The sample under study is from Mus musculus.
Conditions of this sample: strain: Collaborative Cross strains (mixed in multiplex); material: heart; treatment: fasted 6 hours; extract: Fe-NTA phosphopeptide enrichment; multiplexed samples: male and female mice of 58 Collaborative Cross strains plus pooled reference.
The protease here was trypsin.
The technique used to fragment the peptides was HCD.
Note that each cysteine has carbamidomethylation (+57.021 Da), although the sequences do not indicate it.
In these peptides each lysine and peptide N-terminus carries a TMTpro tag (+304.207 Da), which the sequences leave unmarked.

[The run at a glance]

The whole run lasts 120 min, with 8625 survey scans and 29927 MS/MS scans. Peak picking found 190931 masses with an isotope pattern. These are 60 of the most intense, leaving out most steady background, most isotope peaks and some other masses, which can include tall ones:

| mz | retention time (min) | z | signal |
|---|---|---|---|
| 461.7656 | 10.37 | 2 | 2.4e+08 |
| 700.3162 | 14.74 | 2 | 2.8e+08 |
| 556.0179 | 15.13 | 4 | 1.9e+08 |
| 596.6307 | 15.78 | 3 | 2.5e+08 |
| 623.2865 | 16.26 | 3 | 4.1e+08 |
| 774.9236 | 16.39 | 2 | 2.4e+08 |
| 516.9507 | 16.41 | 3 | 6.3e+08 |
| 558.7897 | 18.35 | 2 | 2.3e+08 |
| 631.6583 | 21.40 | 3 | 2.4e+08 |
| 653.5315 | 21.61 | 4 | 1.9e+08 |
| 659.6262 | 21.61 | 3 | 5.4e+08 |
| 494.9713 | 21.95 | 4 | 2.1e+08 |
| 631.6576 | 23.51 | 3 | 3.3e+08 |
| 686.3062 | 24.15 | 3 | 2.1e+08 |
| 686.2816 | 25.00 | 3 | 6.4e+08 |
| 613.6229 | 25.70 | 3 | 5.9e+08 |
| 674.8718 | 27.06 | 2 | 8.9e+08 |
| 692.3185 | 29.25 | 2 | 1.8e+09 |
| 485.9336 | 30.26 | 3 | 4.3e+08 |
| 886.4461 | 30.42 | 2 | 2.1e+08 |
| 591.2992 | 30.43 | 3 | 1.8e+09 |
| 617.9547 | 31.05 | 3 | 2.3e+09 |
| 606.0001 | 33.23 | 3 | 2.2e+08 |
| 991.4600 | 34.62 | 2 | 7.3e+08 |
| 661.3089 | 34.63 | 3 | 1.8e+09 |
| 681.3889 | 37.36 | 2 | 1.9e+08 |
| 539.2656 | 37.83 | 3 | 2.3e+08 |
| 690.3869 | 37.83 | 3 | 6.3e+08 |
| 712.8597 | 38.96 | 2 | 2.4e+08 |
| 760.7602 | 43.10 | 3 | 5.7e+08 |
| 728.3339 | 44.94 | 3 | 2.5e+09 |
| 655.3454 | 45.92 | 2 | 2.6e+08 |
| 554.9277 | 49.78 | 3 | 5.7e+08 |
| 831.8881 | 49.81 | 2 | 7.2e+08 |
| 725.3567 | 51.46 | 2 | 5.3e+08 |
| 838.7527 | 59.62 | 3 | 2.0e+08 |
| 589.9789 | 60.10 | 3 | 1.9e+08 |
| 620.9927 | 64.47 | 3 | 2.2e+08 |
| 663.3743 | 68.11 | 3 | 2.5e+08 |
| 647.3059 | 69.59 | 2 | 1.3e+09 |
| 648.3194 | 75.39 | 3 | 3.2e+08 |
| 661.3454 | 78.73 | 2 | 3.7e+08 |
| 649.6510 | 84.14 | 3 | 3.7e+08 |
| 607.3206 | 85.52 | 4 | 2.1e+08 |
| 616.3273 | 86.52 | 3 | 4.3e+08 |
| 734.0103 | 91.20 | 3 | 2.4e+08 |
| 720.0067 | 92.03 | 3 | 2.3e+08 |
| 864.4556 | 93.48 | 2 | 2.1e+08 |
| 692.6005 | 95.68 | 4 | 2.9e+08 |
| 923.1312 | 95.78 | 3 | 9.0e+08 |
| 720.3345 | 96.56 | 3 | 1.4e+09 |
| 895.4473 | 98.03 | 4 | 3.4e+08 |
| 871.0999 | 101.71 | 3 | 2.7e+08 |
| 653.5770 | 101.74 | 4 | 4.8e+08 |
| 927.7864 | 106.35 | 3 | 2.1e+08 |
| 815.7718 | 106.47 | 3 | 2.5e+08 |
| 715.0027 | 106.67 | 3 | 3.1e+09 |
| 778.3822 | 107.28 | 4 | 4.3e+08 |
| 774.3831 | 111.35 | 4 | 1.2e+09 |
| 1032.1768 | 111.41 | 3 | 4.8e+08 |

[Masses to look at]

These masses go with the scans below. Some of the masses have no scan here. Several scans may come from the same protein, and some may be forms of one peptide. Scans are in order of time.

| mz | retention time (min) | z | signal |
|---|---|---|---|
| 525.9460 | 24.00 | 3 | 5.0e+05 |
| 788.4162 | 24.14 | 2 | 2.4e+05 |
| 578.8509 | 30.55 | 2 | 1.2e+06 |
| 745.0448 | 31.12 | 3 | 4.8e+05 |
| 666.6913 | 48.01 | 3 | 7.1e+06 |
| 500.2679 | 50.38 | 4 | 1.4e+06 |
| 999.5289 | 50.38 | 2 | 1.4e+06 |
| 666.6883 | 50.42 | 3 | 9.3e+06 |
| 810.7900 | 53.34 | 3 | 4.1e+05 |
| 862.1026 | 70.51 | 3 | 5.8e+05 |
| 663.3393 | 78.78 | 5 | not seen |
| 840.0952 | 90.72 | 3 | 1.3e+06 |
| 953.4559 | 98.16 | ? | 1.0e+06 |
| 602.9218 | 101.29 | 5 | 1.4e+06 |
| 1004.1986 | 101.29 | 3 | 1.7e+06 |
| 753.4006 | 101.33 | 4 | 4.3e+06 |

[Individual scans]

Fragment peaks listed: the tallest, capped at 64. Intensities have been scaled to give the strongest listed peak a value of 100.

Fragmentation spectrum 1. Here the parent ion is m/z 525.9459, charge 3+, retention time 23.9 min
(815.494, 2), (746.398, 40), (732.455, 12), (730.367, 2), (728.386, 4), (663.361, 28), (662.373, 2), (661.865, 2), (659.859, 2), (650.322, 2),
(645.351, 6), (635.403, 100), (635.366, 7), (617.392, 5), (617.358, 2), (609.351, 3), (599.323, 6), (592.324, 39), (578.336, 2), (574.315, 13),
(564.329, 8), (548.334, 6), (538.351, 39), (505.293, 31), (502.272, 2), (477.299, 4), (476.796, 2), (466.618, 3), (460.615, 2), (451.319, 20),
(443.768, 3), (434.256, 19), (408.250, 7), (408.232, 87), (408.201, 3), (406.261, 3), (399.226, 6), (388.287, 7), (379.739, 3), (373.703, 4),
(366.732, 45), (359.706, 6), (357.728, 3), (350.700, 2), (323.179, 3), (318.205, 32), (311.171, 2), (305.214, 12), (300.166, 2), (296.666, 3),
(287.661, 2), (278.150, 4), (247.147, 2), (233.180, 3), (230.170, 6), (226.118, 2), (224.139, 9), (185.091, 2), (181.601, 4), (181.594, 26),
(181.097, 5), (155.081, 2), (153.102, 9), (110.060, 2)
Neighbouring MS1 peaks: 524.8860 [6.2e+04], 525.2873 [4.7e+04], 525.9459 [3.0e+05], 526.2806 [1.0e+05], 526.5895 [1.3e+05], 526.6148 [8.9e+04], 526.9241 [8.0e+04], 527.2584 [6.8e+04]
Peak labels:
y(1) +K	451.319
y(2) +S	538.351
y(3) +P	635.403
y(3)^2	318.205
y(4) +P	732.455
y(4)^2	366.732
b(1) +E	434.256
b(2) +A	505.293
b(3) +S	592.324
b(4) +A	663.361
y(3)-H2O	617.392
y(4)-H2O^2	357.728
y(5)-H3PO4	815.494
y(5)-H3PO4^2	408.250
y(6)-H3PO4^2	443.768
b(3)-H2O	574.315
b(4)-H2O	645.351
b(5)-H3PO4	746.398
a(1)	406.261
a(2)	477.299
a(3)	564.329
a(4)	635.366
internal PS	185.091
whole tag	305.214
Possible sequences:
  EASAT[Phospho]PPSK (confident)
Source protein: Nascent polypeptide-associated complex subunit alpha, muscle-specific form (Naca, P70670)

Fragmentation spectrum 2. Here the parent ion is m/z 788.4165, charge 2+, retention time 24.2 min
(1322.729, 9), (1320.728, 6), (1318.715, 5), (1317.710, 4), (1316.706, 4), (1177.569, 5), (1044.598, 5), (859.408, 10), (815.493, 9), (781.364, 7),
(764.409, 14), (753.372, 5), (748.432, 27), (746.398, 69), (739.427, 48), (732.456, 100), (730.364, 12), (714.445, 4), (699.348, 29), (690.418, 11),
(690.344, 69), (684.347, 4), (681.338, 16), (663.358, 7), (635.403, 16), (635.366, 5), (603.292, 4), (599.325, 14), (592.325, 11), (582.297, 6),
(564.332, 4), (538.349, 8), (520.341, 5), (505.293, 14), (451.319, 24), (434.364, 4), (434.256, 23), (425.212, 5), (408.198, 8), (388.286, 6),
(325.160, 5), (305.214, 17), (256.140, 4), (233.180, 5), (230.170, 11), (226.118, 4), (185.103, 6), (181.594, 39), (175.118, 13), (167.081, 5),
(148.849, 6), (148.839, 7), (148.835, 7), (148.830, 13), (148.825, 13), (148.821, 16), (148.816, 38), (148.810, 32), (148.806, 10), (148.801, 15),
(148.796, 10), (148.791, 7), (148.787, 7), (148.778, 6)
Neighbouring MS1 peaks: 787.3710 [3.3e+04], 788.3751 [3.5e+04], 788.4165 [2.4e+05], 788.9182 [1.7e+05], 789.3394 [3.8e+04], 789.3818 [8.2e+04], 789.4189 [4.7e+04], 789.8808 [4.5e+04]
The same neutral mass as scan 1, at another charge and at about the same time. The peaks in common include scan 1's b(1), b(2), b(3), b(4), y(1), y(2), y(3) and y(4).
Peak labels:
y(1) +K	451.319
y(2) +S	538.349
y(3) +P	635.403
y(4) +P	732.456
b(1) +E	434.256
b(2) +A	505.293
b(3) +S	592.325
b(4) +A	663.358
y(2)-H2O	520.341
y(4)-H2O	714.445
y(5)-H3PO4	815.493
y(8)-H3PO4	1044.598
b(5)-H3PO4	746.398
a(3)	564.332
a(4)	635.366
precursor-H3PO4^2	739.427
whole tag	305.214
Possible sequences:
  EASAT[Phospho]PPSK (confident)
Source protein: Nascent polypeptide-associated complex subunit alpha, muscle-specific form (Naca, P70670)

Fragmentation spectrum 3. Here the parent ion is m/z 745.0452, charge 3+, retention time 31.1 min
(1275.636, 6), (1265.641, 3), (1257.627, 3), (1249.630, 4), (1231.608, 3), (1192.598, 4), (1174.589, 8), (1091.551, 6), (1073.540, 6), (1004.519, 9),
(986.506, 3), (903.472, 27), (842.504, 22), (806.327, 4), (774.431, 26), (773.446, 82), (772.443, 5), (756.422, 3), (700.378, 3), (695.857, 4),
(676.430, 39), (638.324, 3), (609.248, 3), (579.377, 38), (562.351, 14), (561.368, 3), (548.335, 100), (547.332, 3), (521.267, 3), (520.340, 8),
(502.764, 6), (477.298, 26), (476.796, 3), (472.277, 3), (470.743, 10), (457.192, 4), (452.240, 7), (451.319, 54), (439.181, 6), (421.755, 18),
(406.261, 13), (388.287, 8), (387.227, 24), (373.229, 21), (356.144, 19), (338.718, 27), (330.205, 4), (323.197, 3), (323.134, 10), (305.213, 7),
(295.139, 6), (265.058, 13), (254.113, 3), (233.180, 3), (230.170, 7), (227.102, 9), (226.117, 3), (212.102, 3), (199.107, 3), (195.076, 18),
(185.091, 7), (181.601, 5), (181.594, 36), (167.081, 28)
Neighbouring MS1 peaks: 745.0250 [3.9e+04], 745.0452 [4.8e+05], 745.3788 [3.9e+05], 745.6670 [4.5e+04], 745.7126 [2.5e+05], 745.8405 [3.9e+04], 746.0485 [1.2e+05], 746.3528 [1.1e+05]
Peak labels:
y(1) +K	451.319
y(2) +Q	579.377
y(3) +P	676.430
y(3)^2	338.718
y(5)^2 +PS[Phospho]	470.743
y(6)^2 +T	521.267
b(1) +T	406.261
b(2) +A	477.298
b(3) +A	548.335
b(5) +PE	774.431
b(6) +E	903.472
b(7) +T	1004.519
b(8) +S	1091.551
b(9) +T	1192.598
y(2)-H2O	561.368
y(2)-NH3	562.351
y(3)-NH3^2	330.205
y(4)-H3PO4^2	373.229
y(5)-H3PO4	842.504
y(5)-H3PO4^2	421.755
y(6)-H3PO4^2	472.277
b(5)-H2O	756.422
b(7)-H2O	986.506
b(8)-H2O	1073.540
b(9)-H2O	1174.589
b(10)-H2O	1275.636
a(3)	520.340
internal TP	199.107
internal PQ	226.117
internal PE	227.102
internal PS[Phospho]	265.058
internal PEE	356.144
internal PEET	457.192
whole tag	305.213
Possible sequences:
  TAAPEETSTTPS[Phospho]PQK (confident)
Source protein: Nascent polypeptide-associated complex subunit alpha, muscle-specific form (Naca, P70670)

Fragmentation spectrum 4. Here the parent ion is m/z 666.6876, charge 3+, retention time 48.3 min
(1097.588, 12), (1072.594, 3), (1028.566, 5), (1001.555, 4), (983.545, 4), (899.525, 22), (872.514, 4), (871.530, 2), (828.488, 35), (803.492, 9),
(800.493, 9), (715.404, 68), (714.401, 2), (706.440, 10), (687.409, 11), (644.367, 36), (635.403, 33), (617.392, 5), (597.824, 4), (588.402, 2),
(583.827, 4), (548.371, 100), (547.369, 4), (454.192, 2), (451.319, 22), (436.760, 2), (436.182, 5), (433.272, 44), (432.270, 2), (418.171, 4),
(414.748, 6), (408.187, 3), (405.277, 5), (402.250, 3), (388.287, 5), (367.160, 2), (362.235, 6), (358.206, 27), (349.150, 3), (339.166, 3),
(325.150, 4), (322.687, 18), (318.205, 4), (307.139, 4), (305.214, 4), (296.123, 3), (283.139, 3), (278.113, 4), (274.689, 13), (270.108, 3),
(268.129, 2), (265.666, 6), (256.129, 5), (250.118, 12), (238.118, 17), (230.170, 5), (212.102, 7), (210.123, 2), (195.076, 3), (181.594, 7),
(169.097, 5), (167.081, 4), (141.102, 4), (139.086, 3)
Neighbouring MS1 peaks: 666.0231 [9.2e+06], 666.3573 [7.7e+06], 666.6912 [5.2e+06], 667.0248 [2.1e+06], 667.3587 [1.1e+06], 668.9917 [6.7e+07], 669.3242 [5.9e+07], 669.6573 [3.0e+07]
Peak labels:
y(1) +K	451.319
y(2) +P	548.371
y(2)^2	274.689
y(3) +S	635.403
y(3)^2	318.205
y(4) +A	706.440
y(5) +P	803.492
y(5)^2	402.250
b(1) +G	362.235
b(2) +A	433.272
b(4) +PN	644.367
b(5) +A	715.404
b(6) +L	828.488
b(7) +A	899.525
b(8) +E	1028.566
y(3)-H2O	617.392
y(6)-H3PO4	872.514
y(6)-H3PO4^2	436.760
y(7)-H3PO4	1001.555
y(8)-H3PO4	1072.594
b(9)-H3PO4	1097.588
a(2)	405.277
a(5)	687.409
a(6)	800.493
a(7)	871.530
internal AP-CO	141.102
internal AP	169.097
internal PN	212.102
internal PAS-H2O	238.118
internal PAS	256.129
internal APN	283.139
whole tag	305.214
Possible sequences:
  GAPNALAES[Phospho]PASPK (confident)
Source protein: Nascent polypeptide-associated complex subunit alpha, muscle-specific form (Naca, P70670)

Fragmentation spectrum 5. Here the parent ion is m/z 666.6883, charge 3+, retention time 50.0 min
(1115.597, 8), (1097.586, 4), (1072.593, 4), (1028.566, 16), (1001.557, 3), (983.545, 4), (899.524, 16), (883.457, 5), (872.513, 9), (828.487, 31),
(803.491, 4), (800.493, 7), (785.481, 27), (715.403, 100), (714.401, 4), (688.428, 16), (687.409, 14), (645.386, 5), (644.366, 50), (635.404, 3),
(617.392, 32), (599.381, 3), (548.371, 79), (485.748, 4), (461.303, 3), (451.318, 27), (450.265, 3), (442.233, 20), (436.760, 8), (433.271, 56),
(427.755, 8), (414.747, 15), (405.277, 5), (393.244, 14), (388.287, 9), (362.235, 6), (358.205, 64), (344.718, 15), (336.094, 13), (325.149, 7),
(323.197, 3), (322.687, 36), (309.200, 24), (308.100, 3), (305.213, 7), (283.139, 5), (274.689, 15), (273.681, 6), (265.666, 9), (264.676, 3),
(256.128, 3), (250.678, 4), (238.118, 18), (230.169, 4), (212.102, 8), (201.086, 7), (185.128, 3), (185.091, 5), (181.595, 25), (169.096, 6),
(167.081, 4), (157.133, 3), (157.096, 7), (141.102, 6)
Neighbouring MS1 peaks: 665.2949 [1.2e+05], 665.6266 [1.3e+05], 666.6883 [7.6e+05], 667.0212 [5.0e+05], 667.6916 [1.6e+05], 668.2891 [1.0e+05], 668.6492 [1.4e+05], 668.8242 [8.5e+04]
The same precursor as scan 4, but 2 min later. A modification may sit on another residue here, which would move the fragments between the two sites. Shared peaks include that scan's b(4), b(5), b(6), b(7), b(8), y(1), y(2) and y(2)^2.
Peak labels:
y(1) +K	451.318
y(2) +P	548.371
y(2)^2	274.689
y(5) +PAS[Phospho]	883.457
y(5)^2	442.233
y(6)^2 +S	485.748
b(1) +G	362.235
b(2) +A	433.271
b(4) +PN	644.366
b(5) +A	715.403
b(6) +L	828.487
b(7) +A	899.524
b(8) +E	1028.566
b(9) +S	1115.597
y(3)-H3PO4	617.392
y(3)-H3PO4^2	309.200
y(4)-H3PO4	688.428
y(4)-H3PO4^2	344.718
y(5)-H3PO4	785.481
y(5)-H3PO4^2	393.244
y(6)-H3PO4	872.513
y(6)-H3PO4^2	436.760
y(7)-H3PO4	1001.557
y(8)-H3PO4	1072.593
b(9)-H2O	1097.586
a(2)	405.277
a(5)	687.409
a(6)	800.493
internal AP-CO	141.102
internal SP-CO	157.096
internal AL-CO	157.133
internal SP-H2O	167.081
internal AP	169.096
internal SP	185.091
internal AL	185.128
internal AE	201.086
internal PN	212.102
internal SPA-H2O	238.118
internal SPA	256.128
internal APN	283.139
internal PAS[Phospho]	336.094
whole tag	305.213
Possible sequences:
  GAPNALAESPAS[Phospho]PK (confident)
Source protein: Nascent polypeptide-associated complex subunit alpha, muscle-specific form (Naca, P70670)

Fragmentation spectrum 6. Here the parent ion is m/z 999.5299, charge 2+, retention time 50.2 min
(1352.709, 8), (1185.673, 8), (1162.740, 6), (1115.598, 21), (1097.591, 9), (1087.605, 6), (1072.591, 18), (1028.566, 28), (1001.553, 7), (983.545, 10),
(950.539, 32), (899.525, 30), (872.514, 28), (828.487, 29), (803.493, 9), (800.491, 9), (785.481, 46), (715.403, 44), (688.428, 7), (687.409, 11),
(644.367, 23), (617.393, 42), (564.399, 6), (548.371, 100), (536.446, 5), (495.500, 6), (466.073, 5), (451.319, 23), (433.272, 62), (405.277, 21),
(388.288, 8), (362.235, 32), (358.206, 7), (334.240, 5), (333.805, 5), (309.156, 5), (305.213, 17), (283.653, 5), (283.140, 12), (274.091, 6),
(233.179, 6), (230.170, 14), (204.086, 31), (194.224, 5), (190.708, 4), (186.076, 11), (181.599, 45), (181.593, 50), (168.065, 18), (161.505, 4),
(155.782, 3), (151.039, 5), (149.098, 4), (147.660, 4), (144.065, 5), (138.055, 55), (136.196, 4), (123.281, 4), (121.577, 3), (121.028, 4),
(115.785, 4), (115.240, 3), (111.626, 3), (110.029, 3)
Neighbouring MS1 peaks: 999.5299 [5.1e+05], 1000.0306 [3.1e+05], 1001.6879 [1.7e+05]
Same neutral mass as scan 5, at another charge and at about the same time. Recurring here: scan 5's b(4), b(5), b(6), b(7), b(8), b(9), y(1) and y(2).
Peak labels:
y(1) +K	451.319
y(2) +P	548.371
b(1) +G	362.235
b(2) +A	433.272
b(4) +PN	644.367
b(5) +A	715.403
b(6) +L	828.487
b(7) +A	899.525
b(8) +E	1028.566
b(9) +S	1115.598
y(3)-H3PO4	617.393
y(4)-H3PO4	688.428
y(5)-H3PO4	785.481
y(6)-H3PO4	872.514
y(7)-H3PO4	1001.553
y(8)-H3PO4	1072.591
y(9)-H3PO4	1185.673
b(9)-H2O	1097.591
b(12)-H3PO4	1352.709
a(1)	334.240
a(2)	405.277
a(5)	687.409
a(6)	800.491
a(9)	1087.605
precursor-H3PO4^2	950.539
internal APN	283.140
whole tag	305.213
Possible sequences:
  GAPNALAESPAS[Phospho]PK (confident)
Source protein: Nascent polypeptide-associated complex subunit alpha, muscle-specific form (Naca, P70670)

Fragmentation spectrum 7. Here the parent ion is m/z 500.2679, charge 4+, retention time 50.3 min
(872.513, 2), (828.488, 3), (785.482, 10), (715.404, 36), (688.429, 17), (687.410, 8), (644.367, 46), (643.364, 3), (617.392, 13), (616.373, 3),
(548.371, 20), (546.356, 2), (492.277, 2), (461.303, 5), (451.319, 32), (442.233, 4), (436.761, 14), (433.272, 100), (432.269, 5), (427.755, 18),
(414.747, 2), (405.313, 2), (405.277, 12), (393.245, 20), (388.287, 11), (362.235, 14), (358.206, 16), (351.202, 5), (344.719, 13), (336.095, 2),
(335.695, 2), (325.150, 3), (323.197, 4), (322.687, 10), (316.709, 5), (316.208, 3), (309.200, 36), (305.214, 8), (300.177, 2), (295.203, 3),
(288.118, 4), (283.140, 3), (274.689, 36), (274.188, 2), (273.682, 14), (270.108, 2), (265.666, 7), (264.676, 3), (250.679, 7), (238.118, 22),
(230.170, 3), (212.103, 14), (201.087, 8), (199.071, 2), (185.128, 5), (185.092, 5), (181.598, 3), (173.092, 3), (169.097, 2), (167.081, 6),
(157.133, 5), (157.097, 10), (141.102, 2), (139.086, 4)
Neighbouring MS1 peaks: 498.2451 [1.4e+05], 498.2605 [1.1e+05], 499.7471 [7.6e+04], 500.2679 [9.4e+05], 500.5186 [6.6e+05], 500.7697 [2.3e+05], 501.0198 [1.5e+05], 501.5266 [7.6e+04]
The same neutral mass as scan 5, in a different charge state and at about the same time. The peaks in common include that scan's b(2), b(4), b(5), b(6), y(1), y(2), y(2)^2 and y(5)^2.
Peak labels:
y(1) +K	451.319
y(2) +P	548.371
y(2)^2	274.689
y(5)^2 +PAS[Phospho]	442.233
b(1) +G	362.235
b(2) +A	433.272
b(4) +PN	644.367
b(5) +A	715.404
b(6) +L	828.488
y(3)-H3PO4	617.392
y(3)-H3PO4^2	309.200
y(4)-H3PO4	688.429
y(4)-H3PO4^2	344.719
y(5)-H3PO4	785.482
y(5)-H3PO4^2	393.245
y(6)-H3PO4	872.513
y(6)-H3PO4^2	436.761
a(2)	405.277
a(4)	616.373
a(5)	687.410
internal AP-CO	141.102
internal SP-CO	157.097
internal AL-CO	157.133
internal SP-H2O	167.081
internal AP	169.097
internal AE-CO	173.092
internal SP	185.092
internal AL	185.128
internal AE	201.087
internal PN	212.103
internal AES-H2O	270.108
internal APN	283.140
internal AES	288.118
internal PAS[Phospho]	336.095
whole tag	305.214
Possible sequences:
  GAPNALAESPAS[Phospho]PK (confident)
Source protein: Nascent polypeptide-associated complex subunit alpha, muscle-specific form (Naca, P70670)

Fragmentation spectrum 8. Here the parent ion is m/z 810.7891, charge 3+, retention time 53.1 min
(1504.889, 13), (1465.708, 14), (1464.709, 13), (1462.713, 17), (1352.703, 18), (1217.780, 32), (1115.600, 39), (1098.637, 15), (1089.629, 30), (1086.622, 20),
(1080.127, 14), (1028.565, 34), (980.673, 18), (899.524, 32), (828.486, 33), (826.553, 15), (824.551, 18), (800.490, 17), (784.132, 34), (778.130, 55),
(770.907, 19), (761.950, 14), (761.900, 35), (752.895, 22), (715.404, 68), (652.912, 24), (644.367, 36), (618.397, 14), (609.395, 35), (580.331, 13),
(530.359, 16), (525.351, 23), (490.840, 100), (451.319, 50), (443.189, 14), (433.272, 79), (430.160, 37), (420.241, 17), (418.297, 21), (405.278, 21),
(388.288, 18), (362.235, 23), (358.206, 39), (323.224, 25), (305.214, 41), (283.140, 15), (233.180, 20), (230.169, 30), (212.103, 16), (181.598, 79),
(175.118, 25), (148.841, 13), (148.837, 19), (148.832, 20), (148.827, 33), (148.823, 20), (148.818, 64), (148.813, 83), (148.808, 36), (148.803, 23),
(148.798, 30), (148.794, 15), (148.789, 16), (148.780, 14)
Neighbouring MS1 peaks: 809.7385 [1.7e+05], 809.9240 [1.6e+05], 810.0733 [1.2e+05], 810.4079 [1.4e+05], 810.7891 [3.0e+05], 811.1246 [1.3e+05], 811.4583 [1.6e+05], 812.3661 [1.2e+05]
Relative to scan 6, this peptide measures about 432.30 Da heavier. The peaks in common include scan 6's b(2), b(4), b(5), b(6), b(7), b(8), b(9) and y(1). Moved by the same mass: that scan's y(2) to 980.673 (y(3) here).
Peak labels:
y(1) +K	451.319
y(3) +PK	980.673
y(3)^2	490.840
b(1) +G	362.235
b(2) +A	433.272
b(4) +PN	644.367
b(5) +A	715.404
b(6) +L	828.486
b(7) +A	899.524
b(8) +E	1028.565
b(9) +S	1115.600
y(4)-H3PO4^2	525.351
y(6)-H3PO4	1217.780
y(6)-H3PO4^2	609.395
y(7)-H3PO4^2	652.912
y(9)-H3PO4	1504.889
b(12)-H3PO4	1352.703
a(2)	405.278
a(6)	800.490
precursor-H3PO4^3	778.130
internal APN	283.140
whole tag	305.214
Possible sequences:
  GAPNALAESPAS[Phospho]PKK (confident)
Source protein: Nascent polypeptide-associated complex subunit alpha, muscle-specific form (Naca, P70670)

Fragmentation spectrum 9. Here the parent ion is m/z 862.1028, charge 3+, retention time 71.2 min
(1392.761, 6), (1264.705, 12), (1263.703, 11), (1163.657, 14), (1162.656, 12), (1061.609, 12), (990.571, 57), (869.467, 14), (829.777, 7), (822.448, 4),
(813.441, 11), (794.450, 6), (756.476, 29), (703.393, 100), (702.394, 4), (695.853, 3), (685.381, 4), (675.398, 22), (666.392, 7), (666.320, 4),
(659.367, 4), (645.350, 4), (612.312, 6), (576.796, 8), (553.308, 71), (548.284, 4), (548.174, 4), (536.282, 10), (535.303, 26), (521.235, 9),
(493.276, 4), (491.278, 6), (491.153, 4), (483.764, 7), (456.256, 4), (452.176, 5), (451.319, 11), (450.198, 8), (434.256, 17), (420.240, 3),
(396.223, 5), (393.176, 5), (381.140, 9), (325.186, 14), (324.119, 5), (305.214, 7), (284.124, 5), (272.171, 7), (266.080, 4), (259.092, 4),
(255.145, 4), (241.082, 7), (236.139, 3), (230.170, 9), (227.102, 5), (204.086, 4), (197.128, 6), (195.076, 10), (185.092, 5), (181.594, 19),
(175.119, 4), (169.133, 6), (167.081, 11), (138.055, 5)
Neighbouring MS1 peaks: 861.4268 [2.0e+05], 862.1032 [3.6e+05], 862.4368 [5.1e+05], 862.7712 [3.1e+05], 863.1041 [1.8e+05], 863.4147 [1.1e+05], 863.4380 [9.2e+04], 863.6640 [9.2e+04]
Peak labels:
y(1) +R	175.119
y(2) +P	272.171
y(4) +PS	456.256
y(5) +P	553.308
y(6) +I	666.392
y(7) +Q	794.450
y(9) +PV	990.571
y(10) +A	1061.609
y(11) +T	1162.656
y(12) +T	1263.703
b(1) +E	434.256
b(2) +T	535.303
b(4) +PA	703.393
y(2)-NH3	255.145
y(5)-NH3	536.282
y(6)-NH3^2	325.186
y(13)-NH3^2	659.367
b(4)-H2O	685.381
b(6)-H3PO4	869.467
a(4)	675.398
internal PS-H2O	167.081
internal PV-CO	169.133
internal PS	185.092
internal PV	197.128
internal PE	227.102
internal PEG	284.124
internal APVQ	396.223
internal PS[Phospho]PE	491.153
internal PS[Phospho]PEG	548.174
whole tag	305.214
y(11) M+1	1163.657
y(12) M+1	1264.705
Possible sequences:
  ETPAPS[Phospho]PEGATTAPVQIPPSPR (confident)
Source protein: Nascent polypeptide-associated complex subunit alpha, muscle-specific form (Naca, P70670)

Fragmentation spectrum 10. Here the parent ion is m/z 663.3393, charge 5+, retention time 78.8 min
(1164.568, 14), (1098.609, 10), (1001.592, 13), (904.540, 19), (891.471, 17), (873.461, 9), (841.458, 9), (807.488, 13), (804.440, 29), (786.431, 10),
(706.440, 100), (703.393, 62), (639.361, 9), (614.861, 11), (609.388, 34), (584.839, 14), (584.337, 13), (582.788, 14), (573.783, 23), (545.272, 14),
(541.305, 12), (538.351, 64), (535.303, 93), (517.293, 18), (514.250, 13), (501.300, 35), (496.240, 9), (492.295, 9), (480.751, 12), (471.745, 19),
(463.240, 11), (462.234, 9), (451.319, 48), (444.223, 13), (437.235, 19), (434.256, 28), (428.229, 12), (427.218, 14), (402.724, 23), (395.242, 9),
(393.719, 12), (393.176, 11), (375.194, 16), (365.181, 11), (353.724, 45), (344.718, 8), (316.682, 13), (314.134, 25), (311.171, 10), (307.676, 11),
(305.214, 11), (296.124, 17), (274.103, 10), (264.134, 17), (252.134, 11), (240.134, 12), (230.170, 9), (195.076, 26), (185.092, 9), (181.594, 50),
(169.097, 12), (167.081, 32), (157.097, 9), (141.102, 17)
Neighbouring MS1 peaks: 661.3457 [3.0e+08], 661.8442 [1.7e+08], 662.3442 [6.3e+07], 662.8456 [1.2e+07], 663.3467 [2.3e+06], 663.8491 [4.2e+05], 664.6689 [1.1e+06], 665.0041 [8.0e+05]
Peak labels:
y(1) +K	451.319
y(2) +S	538.351
y(3) +A	609.388
y(4) +P	706.440
y(4)^2	353.724
y(5) +T	807.488
y(6) +P	904.540
y(7) +P	1001.592
y(7)^2	501.300
b(1) +E	434.256
b(2) +T	535.303
b(4) +PA	703.393
b(5) +T	804.440
b(6) +S	891.471
b(9) +SEG	1164.568
y(4)-H2O^2	344.718
y(5)-H2O^2	395.242
y(7)-H2O^2	492.295
y(9)-H3PO4^2	584.337
b(2)-H2O	517.293
b(5)-H2O	786.431
b(6)-H2O	873.461
internal PA-CO	141.102
internal GV	157.097
internal PS-H2O	167.081
internal PA	169.097
internal PS	185.092
internal SEG	274.103
internal PSE-H2O	296.124
internal PSE	314.134
internal PSEI	427.218
internal PSEIS	514.250
whole tag	305.214
y(9)-H3PO4^2 M+1	584.839
Possible sequences:
  ETPATSSEGVTAVPSEISPS[Phospho]PPTPASK (possible)
  ETPATSSEGVTAVPSEIS[Phospho]PSPPTPASK (unlikely)
  ETPATSS[Phospho]EGVTAVPSEISPSPPTPASK (unlikely)
Source protein: Nascent polypeptide-associated complex subunit alpha, muscle-specific form (Naca, P70670)

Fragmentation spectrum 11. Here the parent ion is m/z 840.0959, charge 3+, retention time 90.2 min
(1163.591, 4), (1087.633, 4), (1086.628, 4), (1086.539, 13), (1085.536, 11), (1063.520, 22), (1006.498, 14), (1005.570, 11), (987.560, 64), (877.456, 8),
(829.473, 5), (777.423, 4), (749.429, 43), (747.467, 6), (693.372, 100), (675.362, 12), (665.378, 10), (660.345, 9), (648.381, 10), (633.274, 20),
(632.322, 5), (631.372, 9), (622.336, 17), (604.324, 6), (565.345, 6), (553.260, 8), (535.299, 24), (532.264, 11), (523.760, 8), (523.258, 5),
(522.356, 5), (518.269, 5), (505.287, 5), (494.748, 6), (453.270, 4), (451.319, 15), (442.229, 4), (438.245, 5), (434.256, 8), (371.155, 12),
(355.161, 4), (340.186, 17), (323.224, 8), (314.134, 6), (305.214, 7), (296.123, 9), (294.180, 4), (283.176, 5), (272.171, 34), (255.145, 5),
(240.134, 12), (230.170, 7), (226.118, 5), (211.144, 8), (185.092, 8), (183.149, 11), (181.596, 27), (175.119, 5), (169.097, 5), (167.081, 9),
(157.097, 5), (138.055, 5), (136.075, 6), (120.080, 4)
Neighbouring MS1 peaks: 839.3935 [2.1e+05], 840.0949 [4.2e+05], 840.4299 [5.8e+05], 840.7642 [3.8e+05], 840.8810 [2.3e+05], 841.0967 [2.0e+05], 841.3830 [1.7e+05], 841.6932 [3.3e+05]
Peak labels:
y(1) +R	175.119
y(2) +P	272.171
y(5) +PPS[Phospho]	633.274
y(8)^2 +LEI	494.748
y(9) +P	1085.536
b(1) +E	434.256
b(2) +T	535.299
b(3) +S	622.336
b(4) +A	693.372
b(6) +PS	877.456
b(7) +E	1006.498
b(8) +G	1063.520
y(2)-NH3	255.145
y(4)-H3PO4	438.245
y(6)-H3PO4	648.381
y(7)-H3PO4	777.423
y(9)-H3PO4	987.560
y(10)-H3PO4	1086.628
b(3)-H2O	604.324
b(4)-H2O	675.362
a(4)	665.378
internal GV	157.097
internal PS-H2O	167.081
internal AP	169.097
internal PL-CO	183.149
internal PS	185.092
internal PL	211.144
internal PSE-H2O	296.123
internal PSE	314.134
internal PLE	340.186
internal PSEG	371.155
internal PLEI	453.270
whole tag	305.214
y(9) M+1	1086.539
y(10)-H3PO4 M+1	1087.633
Possible sequences:
  ETSAPSEGVTAVPLEIPPS[Phospho]PR (confident)
Source protein: Nascent polypeptide-associated complex subunit alpha, muscle-specific form (Naca, P70670)

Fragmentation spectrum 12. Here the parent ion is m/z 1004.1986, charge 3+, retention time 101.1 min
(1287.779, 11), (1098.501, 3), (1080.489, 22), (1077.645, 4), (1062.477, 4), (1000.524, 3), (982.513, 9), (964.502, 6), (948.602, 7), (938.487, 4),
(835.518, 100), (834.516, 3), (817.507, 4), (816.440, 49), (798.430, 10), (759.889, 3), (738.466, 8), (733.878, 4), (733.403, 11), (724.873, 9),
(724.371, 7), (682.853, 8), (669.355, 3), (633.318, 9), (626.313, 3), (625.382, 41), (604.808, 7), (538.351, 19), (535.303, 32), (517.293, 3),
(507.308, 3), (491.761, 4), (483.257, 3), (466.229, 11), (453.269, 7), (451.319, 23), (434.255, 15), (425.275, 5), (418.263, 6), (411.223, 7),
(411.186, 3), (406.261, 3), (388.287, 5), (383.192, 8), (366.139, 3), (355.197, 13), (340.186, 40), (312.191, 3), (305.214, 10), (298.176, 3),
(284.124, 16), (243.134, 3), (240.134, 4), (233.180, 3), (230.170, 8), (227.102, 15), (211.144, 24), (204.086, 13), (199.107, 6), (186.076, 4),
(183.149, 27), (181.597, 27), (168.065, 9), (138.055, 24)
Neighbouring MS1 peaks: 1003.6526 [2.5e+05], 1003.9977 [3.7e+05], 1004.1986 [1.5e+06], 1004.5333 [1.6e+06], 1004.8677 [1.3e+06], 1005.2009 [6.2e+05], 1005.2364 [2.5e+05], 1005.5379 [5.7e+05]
Peak labels:
y(1) +K	451.319
y(2) +S	538.351
y(3) +S	625.382
y(4) +I	738.466
y(5) +P	835.518
y(5)^2	418.263
y(6) +I	948.602
y(7) +E	1077.645
y(9) +PL	1287.779
b(1) +E	434.255
b(2) +T	535.303
b(4) +PT	733.403
b(7) +T[Phospho]PS	1098.501
y(5)-H2O	817.507
b(2)-H2O	517.293
b(5)-H3PO4	816.440
b(7)-H3PO4	1000.524
b(7)-H2O	1080.489
a(1)	406.261
a(2)	507.308
internal PL-CO	183.149
internal TP	199.107
internal PL	211.144
internal PE	227.102
internal AAP	240.134
internal LE	243.134
internal PEG	284.124
internal PIS	298.176
internal PLE	340.186
internal PEGV	383.192
internal PSPE	411.186
internal APLE	411.223
internal PLEI	453.269
whole tag	305.214
Possible sequences:
  ETPTT[Phospho]PSPEGVTAAPLEIPISSK (probable)
  ETPTTPS[Phospho]PEGVTAAPLEIPISSK (unlikely)
Source protein: Nascent polypeptide-associated complex subunit alpha, muscle-specific form (Naca, P70670)

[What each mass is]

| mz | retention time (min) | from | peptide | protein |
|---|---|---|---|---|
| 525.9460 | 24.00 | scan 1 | EASAT[Phospho]PPSK | Naca |
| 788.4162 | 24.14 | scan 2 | EASAT[Phospho]PPSK | Naca |
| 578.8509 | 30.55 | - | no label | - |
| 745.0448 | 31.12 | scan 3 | TAAPEETSTTPS[Phospho]PQK | Naca |
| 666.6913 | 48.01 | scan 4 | GAPNALAES[Phospho]PASPK | Naca |
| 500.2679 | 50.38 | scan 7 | GAPNALAESPAS[Phospho]PK | Naca |
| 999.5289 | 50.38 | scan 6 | GAPNALAESPAS[Phospho]PK | Naca |
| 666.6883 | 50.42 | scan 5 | GAPNALAESPAS[Phospho]PK | Naca |
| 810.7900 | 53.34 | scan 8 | GAPNALAESPAS[Phospho]PKK | Naca |
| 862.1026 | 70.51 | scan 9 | ETPAPS[Phospho]PEGATTAPVQIPPSPR | Naca |
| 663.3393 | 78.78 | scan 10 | ETPATSSEGVTAVPSEISPS[Phospho]PPTPASK (site uncertain) | Naca |
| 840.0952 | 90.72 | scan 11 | ETSAPSEGVTAVPLEIPPS[Phospho]PR | Naca |
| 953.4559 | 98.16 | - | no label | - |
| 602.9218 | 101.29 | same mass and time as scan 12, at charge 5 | ETPTT[Phospho]PSPEGVTAAPLEIPISSK (site uncertain) | Naca |
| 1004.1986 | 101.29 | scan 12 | ETPTT[Phospho]PSPEGVTAAPLEIPISSK (site uncertain) | Naca |
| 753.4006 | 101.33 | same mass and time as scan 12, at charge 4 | ETPTT[Phospho]PSPEGVTAAPLEIPISSK (site uncertain) | Naca |

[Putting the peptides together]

- Scans 1, 2, 3, 4, 5, 6, 7, 8, 9, 10, 11 and 12: 8 peptides of Nascent polypeptide-associated complex subunit alpha, muscle-specific form (Naca, P70670). These scans cover residues 1238-1264, 1274-1288, 1292-1306, 1315-1323, 1333-1353, 1363-1384 and 1394-1416 of its 2187 residues.